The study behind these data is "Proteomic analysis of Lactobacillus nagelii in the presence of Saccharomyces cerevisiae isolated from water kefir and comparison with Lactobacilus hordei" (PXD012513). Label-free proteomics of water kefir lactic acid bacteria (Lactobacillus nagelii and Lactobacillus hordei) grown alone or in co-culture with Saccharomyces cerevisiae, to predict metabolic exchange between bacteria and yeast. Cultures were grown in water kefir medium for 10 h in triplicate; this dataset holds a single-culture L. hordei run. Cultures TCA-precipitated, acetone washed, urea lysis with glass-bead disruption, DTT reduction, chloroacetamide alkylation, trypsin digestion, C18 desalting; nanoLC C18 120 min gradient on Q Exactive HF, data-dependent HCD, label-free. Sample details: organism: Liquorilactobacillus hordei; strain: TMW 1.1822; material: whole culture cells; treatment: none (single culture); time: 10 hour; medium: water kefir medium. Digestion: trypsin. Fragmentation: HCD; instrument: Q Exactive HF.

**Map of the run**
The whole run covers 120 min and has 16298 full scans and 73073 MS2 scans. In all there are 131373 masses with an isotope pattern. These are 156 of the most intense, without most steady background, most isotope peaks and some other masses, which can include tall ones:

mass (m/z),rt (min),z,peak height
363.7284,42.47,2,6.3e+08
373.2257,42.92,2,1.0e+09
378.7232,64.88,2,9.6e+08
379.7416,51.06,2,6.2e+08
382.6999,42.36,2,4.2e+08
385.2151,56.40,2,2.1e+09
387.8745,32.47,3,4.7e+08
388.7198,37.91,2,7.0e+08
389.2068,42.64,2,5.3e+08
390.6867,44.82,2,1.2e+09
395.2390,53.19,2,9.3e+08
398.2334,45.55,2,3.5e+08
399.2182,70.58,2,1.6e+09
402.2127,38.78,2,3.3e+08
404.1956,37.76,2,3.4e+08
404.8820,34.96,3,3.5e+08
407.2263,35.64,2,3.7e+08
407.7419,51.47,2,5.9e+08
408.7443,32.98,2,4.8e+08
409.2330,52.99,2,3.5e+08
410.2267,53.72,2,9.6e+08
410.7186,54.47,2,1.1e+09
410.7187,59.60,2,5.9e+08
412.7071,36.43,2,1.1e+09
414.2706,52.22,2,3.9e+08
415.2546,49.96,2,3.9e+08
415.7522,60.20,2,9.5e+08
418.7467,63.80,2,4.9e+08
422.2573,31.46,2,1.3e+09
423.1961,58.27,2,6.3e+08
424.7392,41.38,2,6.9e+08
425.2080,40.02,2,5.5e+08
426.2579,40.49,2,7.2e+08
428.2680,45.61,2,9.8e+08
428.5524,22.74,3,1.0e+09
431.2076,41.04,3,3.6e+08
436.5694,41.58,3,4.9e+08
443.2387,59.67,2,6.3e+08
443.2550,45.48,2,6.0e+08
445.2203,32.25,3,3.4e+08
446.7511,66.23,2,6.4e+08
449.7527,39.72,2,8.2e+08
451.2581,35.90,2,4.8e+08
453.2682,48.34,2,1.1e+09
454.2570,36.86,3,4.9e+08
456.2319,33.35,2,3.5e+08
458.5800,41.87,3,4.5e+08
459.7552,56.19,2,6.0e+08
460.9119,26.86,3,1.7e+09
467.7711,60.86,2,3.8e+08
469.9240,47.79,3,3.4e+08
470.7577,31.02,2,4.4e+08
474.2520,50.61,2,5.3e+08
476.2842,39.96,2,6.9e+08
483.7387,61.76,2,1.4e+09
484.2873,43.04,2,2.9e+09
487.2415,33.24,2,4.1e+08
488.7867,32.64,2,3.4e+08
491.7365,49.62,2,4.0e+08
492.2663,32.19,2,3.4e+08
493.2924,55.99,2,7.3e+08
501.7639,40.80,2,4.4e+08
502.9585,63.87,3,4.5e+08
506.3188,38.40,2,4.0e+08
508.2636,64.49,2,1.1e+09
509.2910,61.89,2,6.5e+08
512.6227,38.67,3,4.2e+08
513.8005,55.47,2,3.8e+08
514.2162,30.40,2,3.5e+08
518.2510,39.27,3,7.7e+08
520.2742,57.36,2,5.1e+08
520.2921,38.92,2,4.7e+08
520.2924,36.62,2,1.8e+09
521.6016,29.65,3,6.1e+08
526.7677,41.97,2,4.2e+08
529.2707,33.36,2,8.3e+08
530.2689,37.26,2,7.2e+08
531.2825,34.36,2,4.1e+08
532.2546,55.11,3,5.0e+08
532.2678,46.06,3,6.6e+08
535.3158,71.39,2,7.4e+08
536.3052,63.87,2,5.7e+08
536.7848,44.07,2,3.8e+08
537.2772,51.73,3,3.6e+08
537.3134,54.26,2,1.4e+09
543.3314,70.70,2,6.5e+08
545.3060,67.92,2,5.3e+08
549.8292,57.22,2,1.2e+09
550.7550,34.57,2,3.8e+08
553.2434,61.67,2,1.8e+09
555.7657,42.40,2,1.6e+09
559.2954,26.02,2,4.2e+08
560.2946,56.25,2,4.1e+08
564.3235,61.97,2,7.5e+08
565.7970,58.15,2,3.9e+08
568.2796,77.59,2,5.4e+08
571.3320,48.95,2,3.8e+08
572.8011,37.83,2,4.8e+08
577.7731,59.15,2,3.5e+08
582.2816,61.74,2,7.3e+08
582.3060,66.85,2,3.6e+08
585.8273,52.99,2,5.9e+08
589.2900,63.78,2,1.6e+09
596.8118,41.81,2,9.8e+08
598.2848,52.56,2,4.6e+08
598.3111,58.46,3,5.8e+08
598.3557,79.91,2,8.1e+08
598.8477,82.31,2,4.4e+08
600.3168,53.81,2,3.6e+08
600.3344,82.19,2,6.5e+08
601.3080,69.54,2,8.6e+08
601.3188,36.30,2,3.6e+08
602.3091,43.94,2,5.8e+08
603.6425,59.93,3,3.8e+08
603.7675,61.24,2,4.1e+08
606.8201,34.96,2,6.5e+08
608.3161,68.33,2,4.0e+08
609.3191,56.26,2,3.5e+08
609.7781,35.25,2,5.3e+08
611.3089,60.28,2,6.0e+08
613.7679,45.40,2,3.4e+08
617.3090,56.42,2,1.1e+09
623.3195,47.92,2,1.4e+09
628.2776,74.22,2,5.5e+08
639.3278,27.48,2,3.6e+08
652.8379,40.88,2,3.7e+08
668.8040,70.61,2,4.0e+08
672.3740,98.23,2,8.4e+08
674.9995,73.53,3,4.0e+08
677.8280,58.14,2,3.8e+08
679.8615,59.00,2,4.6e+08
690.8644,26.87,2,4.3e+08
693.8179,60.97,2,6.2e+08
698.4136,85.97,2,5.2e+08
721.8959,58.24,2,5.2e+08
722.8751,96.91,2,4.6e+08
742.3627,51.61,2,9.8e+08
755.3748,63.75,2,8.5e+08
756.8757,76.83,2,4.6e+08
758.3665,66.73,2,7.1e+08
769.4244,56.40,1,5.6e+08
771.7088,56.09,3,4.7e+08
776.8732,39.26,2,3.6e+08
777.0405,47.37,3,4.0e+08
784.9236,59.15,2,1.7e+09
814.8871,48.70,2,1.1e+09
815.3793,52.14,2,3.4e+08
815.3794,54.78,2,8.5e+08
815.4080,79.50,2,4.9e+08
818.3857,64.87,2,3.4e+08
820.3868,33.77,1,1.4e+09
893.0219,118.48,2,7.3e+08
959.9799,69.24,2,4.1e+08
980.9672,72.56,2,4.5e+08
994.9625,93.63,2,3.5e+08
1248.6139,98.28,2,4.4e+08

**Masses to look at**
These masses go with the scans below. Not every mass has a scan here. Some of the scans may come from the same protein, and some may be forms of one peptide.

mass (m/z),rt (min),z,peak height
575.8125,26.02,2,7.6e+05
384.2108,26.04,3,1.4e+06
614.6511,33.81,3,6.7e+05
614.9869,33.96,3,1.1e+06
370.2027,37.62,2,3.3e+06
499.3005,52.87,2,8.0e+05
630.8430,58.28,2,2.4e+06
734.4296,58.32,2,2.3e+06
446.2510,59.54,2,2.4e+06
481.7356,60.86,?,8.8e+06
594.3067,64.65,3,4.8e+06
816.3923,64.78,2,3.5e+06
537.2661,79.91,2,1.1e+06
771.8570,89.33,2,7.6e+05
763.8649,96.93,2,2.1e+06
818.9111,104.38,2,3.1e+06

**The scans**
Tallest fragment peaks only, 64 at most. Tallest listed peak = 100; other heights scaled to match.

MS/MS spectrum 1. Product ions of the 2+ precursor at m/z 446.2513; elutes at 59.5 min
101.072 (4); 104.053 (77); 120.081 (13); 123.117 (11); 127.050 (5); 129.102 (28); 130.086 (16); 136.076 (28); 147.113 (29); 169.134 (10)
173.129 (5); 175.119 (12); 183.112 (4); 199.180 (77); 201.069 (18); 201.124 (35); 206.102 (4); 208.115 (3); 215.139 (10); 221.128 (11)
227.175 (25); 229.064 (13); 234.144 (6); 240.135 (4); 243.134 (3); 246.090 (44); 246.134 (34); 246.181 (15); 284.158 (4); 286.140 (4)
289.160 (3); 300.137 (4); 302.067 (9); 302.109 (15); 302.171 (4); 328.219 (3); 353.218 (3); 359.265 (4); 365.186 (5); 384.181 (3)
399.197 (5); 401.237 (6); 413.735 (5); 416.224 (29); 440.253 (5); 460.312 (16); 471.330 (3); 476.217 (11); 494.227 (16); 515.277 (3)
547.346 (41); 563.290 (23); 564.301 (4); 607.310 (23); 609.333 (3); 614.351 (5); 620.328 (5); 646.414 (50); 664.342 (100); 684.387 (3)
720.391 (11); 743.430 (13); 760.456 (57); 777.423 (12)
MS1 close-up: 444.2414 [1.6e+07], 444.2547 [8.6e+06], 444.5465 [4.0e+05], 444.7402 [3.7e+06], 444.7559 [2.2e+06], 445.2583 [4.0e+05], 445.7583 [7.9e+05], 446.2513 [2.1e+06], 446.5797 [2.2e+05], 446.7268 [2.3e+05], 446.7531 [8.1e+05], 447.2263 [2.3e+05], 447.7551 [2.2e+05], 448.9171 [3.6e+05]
Interpretation: MNVSTLVK (prob. 0.99)
From: Probable nicotinate-nucleotide adenylyltransferase (nadD, A0A3S6QQ45, Liquorilactobacillus hordei)
Assignments: 104.053 is imm(M), 760.456 is y7, 646.414 is y6, 246.090 is b2, 547.346 is y5, 147.113 is y1, 129.102 is y1-H2O, 460.312 is y4, 130.086 is y1-NH3, 246.181 is y2, 743.430 is y7-NH3, 229.064 is b2-NH3, 401.237 is internal VSTL, 359.265 is y3, 284.158 is internal STL-H2O, 302.171 is internal STL
Probably mixed in: GDLLEMSK, charge 2, m/z 446.73; its peaks: 234.144 is y2, 286.140 is b3, 365.186 is y3, 494.227 is y4, 607.310 is y5, 720.391 is y6

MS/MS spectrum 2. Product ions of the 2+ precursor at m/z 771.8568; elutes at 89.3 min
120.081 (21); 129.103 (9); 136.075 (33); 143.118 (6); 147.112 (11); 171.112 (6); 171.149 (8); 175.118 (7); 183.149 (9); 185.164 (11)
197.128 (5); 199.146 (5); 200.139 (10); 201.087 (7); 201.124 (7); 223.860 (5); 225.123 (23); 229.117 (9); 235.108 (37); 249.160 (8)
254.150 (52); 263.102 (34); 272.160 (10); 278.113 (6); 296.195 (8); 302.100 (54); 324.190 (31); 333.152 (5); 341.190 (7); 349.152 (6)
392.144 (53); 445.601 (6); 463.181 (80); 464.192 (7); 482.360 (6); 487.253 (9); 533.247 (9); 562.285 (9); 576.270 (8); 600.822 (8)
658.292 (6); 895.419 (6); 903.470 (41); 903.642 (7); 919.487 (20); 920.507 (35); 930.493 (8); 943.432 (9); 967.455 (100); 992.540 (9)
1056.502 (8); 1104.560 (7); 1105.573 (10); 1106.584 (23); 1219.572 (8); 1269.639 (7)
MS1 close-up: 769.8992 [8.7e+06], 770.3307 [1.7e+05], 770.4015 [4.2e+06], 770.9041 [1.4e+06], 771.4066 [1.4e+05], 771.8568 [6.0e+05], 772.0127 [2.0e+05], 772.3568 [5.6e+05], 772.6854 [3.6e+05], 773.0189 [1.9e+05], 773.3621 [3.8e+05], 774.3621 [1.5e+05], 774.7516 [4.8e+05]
Interpretation: DFEAIPNLAM(ox)DYK (prob. 0.85); else other (prob. 0.15)
From: Phosphoesterase (BSQ49_03795, A0A3Q8CK04, Liquorilactobacillus hordei)
Assignments: 967.455 is y8, 463.181 is b4, 392.144 is b3, 235.108 is a2, 263.102 is b2, 136.075 is imm(Y), 120.081 is imm(F), 147.112 is y1, 129.103 is y1-H2O, 576.270 is b5

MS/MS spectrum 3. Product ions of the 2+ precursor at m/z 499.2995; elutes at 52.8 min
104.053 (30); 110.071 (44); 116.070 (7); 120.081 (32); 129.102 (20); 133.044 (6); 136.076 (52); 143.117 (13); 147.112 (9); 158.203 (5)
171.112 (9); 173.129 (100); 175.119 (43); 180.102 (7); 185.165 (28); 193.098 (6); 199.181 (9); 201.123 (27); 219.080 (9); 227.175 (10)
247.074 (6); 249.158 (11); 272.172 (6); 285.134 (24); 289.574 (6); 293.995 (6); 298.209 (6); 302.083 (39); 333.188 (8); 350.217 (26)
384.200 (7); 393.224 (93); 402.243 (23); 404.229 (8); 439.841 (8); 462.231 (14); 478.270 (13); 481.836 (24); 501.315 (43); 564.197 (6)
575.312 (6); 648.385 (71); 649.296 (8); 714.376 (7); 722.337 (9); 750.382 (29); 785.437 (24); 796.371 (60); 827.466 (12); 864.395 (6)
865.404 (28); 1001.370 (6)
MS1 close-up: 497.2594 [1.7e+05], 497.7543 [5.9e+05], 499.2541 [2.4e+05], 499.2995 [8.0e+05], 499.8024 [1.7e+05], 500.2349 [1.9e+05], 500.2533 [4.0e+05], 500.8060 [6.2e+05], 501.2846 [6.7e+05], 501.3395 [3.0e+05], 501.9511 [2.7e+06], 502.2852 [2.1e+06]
Interpretation: LVHFVGVAR (prob. 0.90)
From: Probable nicotinate-nucleotide adenylyltransferase (nadD, A0A3S6QQ45, Liquorilactobacillus hordei)
Assignments: 393.224 is y7++, 648.385 is y6, 110.071 is imm(H), 175.119 is y1, 501.315 is y5, 120.081 is imm(F), 185.165 is a2, 350.217 is b3, 785.437 is y7, 402.243 is y4, 384.200 is internal VHF

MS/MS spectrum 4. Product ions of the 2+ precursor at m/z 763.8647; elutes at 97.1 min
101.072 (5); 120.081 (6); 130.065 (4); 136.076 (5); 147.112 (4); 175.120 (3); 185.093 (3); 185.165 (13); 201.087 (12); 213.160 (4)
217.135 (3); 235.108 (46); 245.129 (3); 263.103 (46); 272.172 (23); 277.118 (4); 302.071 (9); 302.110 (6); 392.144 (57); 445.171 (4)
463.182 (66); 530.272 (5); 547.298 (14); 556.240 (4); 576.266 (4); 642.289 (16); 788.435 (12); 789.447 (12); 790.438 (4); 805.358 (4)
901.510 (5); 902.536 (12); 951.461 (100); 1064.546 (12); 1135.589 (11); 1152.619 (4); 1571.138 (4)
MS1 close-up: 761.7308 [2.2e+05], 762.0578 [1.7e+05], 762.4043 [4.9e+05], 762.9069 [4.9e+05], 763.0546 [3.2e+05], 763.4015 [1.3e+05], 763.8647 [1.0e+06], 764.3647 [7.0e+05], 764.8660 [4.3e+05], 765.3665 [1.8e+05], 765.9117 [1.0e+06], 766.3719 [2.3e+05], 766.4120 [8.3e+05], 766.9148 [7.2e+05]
Against scan 2, this peptide measures about 15.98 Da lighter. Recurring here: that scan's b2, b3, b4, b5 and y1. Shifted by that mass: scan 2's y8 to 951.461.
Interpretation: DFEAIPNLAMDYK (prob. 0.99)
From: Phosphoesterase (BSQ49_03795, A0A3Q8CK04, Liquorilactobacillus hordei)
Assignments: 951.461 is y8, 463.182 is b4, 392.144 is b3, 235.108 is a2, 263.103 is b2, 642.289 is internal PNLAMD, 201.087 is internal EA, 1064.546 is y9, 1135.589 is y10, 120.081 is imm(F), 136.076 is imm(Y), 445.171 is b4-H2O, 576.266 is b5, 277.118 is internal FE, 147.112 is y1, 556.240 is y4

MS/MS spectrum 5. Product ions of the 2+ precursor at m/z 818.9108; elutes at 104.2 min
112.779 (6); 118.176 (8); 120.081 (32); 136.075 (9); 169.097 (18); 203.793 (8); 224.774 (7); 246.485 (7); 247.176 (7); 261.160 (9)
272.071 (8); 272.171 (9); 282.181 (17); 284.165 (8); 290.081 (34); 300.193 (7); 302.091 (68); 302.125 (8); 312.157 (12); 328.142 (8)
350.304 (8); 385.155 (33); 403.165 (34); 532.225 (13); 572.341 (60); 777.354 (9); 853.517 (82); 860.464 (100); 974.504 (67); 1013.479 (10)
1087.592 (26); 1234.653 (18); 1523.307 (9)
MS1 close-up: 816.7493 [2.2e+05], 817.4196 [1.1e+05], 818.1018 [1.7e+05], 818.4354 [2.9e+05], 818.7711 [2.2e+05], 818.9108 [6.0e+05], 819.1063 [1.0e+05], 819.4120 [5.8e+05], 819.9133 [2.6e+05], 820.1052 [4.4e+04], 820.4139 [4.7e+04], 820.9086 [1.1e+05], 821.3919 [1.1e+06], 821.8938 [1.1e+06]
Interpretation: EC(cam)LFLNPGSISFPR (prob. 0.90)
From: Phosphoesterase (BSQ49_03795, A0A3Q8CK04, Liquorilactobacillus hordei)
Assignments: 860.464 is y8, 974.504 is y9, 403.165 is b3, 290.081 is b2, 385.155 is b3-H2O, 120.081 is imm(F), 1087.592 is y10, 1234.653 is y11, 532.225 is b4-H2O, 261.160 is internal LF, 272.171 is y2, 777.354 is b6, 272.071 is b2-H2O

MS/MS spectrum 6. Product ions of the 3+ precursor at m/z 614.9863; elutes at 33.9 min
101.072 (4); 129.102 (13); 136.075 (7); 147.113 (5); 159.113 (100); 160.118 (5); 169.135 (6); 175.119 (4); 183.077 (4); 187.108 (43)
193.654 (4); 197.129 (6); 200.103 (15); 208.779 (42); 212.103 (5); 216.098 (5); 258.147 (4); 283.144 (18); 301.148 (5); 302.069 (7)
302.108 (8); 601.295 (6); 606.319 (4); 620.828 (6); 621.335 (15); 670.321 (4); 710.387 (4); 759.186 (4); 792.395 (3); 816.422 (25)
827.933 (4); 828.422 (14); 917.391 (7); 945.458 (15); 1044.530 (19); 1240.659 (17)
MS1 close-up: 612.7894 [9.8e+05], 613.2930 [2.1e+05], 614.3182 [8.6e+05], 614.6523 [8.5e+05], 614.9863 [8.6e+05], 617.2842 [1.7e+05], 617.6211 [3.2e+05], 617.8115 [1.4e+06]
Interpretation: SVAQTNPVVEPNENSKK isolated at M+2 (prob. 0.90)
From: Probable nicotinate-nucleotide adenylyltransferase (nadD, A0A3S6QQ45, Liquorilactobacillus hordei)
Assignments: 159.113 is a2, 187.108 is b2, 816.422 is y7, 1044.530 is y9, 1240.659 is y11, 200.103 is internal AQ, 945.458 is y8, 621.335 is y11++ 13C, 129.102 is y1-H2O, 169.135 is internal PV-CO, 620.828 is y11++, 601.295 is b6, 197.129 is internal PV, 216.098 is internal TN, 212.103 is internal NP, 301.148 is internal AQT, 147.113 is y1, 160.118 is a2 13C, 258.147 is b3, 827.933 is y15++, 101.072 is imm(Q), 792.395 is y14++

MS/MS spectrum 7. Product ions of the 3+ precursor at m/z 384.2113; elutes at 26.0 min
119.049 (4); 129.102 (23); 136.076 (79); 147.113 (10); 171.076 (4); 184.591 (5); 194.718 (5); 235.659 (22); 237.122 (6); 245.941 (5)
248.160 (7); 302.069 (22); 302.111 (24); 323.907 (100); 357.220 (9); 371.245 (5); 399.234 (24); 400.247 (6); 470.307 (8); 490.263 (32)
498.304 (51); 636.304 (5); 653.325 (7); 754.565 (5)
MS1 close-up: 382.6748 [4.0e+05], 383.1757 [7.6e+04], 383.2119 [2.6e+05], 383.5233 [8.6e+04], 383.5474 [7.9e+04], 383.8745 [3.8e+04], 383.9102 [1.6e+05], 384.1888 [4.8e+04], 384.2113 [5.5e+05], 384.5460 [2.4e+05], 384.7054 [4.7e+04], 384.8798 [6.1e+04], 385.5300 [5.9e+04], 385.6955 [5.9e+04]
Interpretation: IREVYNQTK (prob. 0.99)
From: SSD domain-containing protein (BSQ49_09565, A0A3Q8CZ29, Liquorilactobacillus hordei)
Assignments: 136.076 is imm(Y), 498.304 is b4, 490.263 is y4, 399.234 is b3, 129.102 is y1-H2O, 147.113 is y1, 470.307 is a4, 248.160 is y2, 653.325 is y5, 237.122 is y4-NH3++, 636.304 is y5-NH3

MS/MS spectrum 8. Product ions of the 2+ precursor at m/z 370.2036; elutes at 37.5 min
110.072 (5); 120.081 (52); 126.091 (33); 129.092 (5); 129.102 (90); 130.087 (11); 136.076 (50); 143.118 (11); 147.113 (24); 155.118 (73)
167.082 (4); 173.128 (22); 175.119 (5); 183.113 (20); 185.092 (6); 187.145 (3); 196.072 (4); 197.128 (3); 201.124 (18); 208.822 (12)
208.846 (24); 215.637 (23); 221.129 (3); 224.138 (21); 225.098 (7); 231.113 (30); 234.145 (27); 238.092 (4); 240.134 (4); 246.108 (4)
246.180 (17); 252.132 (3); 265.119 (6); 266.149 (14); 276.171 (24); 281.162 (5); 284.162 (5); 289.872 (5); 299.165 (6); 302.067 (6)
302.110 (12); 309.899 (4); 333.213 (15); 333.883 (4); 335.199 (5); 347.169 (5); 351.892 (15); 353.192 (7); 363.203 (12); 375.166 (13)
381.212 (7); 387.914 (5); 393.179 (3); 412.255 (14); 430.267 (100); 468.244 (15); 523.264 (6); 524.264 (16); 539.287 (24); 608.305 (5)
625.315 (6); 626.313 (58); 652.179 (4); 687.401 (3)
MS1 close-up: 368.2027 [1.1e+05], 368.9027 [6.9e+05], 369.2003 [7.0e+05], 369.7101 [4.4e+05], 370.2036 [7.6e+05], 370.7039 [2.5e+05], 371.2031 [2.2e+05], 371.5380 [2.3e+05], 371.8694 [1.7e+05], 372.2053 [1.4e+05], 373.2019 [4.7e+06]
Interpretation: ISASFKS (prob. 0.90)
From: tRNA (guanine-N(7)-)-methyltransferase (trmB, A0A3Q8CM86, Liquorilactobacillus hordei)
Assignments: 626.313 is y6, 120.081 is imm(F), 234.145 is y2, 539.287 is y5, 173.128 is a2, 183.113 is b2-H2O, 201.124 is b2, 468.244 is y4, 363.203 is y3-H2O, 381.212 is y3, 608.305 is y6-H2O, 246.108 is internal SAS, 393.179 is internal SASF

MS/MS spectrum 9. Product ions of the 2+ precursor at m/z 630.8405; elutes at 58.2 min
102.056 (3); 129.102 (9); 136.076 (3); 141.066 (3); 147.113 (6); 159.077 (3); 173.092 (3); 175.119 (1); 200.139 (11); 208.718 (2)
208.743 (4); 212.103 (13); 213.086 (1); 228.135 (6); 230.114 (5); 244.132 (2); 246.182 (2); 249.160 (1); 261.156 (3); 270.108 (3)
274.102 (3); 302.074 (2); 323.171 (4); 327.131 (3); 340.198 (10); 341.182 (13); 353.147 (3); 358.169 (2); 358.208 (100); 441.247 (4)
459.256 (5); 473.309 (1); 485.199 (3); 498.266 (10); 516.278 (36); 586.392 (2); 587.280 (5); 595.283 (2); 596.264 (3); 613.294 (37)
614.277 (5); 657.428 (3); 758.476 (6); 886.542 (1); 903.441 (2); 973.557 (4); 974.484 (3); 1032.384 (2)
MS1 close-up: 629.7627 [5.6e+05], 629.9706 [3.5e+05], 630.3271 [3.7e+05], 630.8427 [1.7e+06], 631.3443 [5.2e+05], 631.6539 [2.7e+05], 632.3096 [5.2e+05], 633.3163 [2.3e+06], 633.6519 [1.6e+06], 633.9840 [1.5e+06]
Interpretation: GTESQTALNIVK (prob. 0.90)
From: SSD domain-containing protein (BSQ49_09565, A0A3Q8CZ29, Liquorilactobacillus hordei)
Assignments: 129.102 is y1-H2O, 758.476 is y7, 147.113 is y1, 657.428 is y6, 485.199 is b5-H2O, 270.108 is b3-H2O, 141.066 is b2-H2O, 102.056 is imm(E), 159.077 is b2, 246.182 is y2, 586.392 is y5, 886.542 is y8, 473.309 is y4

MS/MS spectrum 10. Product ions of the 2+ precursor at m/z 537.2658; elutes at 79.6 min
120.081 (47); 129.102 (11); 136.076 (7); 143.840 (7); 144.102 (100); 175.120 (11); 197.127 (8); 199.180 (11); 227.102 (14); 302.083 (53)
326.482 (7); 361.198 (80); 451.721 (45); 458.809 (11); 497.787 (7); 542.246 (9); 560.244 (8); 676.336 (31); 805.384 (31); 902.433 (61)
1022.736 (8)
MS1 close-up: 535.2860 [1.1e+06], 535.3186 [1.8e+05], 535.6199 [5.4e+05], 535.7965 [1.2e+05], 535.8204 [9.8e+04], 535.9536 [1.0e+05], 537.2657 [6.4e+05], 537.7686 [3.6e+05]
Interpretation: none found

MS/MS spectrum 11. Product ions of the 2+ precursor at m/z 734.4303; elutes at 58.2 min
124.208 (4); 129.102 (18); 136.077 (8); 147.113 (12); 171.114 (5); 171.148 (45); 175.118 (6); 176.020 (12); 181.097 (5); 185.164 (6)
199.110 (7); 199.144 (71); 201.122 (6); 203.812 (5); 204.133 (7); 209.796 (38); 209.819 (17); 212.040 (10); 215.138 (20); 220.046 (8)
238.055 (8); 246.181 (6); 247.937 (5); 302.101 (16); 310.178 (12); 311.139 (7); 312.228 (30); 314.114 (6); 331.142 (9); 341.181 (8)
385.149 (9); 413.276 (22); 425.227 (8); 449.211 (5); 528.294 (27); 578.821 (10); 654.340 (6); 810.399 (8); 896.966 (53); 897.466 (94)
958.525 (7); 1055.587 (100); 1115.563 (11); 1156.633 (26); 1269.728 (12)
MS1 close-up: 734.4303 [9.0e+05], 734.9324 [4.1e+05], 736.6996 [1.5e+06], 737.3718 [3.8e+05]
Interpretation: VVLTPTQQQNIVK (prob. 0.99)
From: SSD domain-containing protein (BSQ49_09565, A0A3Q8CZ29, Liquorilactobacillus hordei)
Assignments: 1055.587 is y9, 199.144 is b2, 171.148 is a2, 312.228 is b3, 528.294 is y9++, 1156.633 is y10, 413.276 is b4, 215.138 is internal LT, 129.102 is y1-H2O, 1269.728 is y11, 147.113 is y1, 578.821 is y10++, 958.525 is y8, 246.181 is y2

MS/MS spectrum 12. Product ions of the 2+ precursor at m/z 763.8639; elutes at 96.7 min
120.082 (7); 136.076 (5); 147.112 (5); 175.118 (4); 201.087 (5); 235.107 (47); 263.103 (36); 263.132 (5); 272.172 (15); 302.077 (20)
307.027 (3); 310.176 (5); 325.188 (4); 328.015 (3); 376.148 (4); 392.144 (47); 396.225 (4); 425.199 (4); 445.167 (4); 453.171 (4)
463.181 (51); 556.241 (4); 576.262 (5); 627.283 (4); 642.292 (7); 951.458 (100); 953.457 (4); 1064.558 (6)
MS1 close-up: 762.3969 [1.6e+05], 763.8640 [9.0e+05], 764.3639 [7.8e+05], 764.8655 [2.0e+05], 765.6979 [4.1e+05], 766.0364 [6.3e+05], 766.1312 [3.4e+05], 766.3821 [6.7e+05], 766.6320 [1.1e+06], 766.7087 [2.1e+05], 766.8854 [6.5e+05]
Same precursor as scan 4 and at about the same time. Recurring here: that scan's b2, b3, b4, b5, y1, y4 and y8.
Interpretation: DFEAIPNLAMDYK (prob. 0.99)
From: Phosphoesterase (BSQ49_03795, A0A3Q8CK04, Liquorilactobacillus hordei)
Assignments: 951.458 is y8, 463.181 is b4, 392.144 is b3, 235.107 is a2, 263.103 is b2, 642.292 is internal PNLAMD, 120.082 is imm(F), 201.087 is internal EA, 576.262 is b5, 310.176 is y2, 136.076 is imm(Y), 147.112 is y1, 627.283 is y5, 556.241 is y4, 396.225 is internal AIPN, 425.199 is y3, 325.188 is internal IPN, 445.167 is b4-H2O

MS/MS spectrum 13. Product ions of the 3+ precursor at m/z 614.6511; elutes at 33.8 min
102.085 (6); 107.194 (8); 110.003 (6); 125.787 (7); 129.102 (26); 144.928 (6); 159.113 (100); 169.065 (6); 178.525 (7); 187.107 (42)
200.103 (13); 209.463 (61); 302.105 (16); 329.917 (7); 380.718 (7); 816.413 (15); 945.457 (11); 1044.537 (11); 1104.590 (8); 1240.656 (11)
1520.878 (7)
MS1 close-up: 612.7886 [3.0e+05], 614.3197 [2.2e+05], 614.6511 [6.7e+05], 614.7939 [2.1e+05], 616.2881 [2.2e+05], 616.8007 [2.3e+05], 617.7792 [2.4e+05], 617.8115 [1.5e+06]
Interpretation: SVAQTNPVVEPNENSKK isolated at M+1 (prob. 0.90)
From: Probable nicotinate-nucleotide adenylyltransferase (nadD, A0A3S6QQ45, Liquorilactobacillus hordei)
Assignments: 159.113 is a2, 187.107 is b2, 129.102 is y1-H2O, 816.413 is y7, 200.103 is internal AQ, 945.457 is y8, 1240.656 is y11, 1044.537 is y9, 1104.590 is b11-H2O

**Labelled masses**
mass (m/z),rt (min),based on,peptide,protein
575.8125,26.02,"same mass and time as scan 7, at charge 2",IREVYNQTK,SSD domain-containing protein (A0A3Q8CZ29)
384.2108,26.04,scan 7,IREVYNQTK,SSD domain-containing protein (A0A3Q8CZ29)
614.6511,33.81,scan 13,SVAQTNPVVEPNENSKK isolated at M+1,nadD
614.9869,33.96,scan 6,SVAQTNPVVEPNENSKK isolated at M+2,nadD
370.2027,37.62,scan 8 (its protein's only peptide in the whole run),ISASFKS,trmB (rests on one peptide)
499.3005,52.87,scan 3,LVHFVGVAR,nadD
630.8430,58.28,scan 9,GTESQTALNIVK,SSD domain-containing protein (A0A3Q8CZ29)
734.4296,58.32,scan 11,VVLTPTQQQNIVK,SSD domain-containing protein (A0A3Q8CZ29)
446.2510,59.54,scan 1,MNVSTLVK,nadD
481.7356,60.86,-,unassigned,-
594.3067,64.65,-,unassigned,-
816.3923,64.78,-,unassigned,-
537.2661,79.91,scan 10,unassigned,-
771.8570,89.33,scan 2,DFEAIPNLAM(ox)DYK,Phosphoesterase (A0A3Q8CK04)
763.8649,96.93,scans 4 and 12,DFEAIPNLAMDYK,Phosphoesterase (A0A3Q8CK04)
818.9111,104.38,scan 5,EC(cam)LFLNPGSISFPR,Phosphoesterase (A0A3Q8CK04)

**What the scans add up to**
- Scans 1, 3, 6 and 13: 3 peptides of Probable nicotinate-nucleotide adenylyltransferase (nadD, A0A3S6QQ45, Liquorilactobacillus hordei). These scans cover residues 1-25 and 149-157 of its 213 residues.
- Scans 2, 4, 5 and 12: 2 peptides of Phosphoesterase (BSQ49_03795, A0A3Q8CK04, Liquorilactobacillus hordei). These scans cover residues 120-133 and 161-173 of its 175 residues.
- Scans 7, 9 and 11: 3 peptides of SSD domain-containing protein (BSQ49_09565, A0A3Q8CZ29, Liquorilactobacillus hordei). These scans cover residues 50-61, 109-121 and 606-614 of its 704 residues.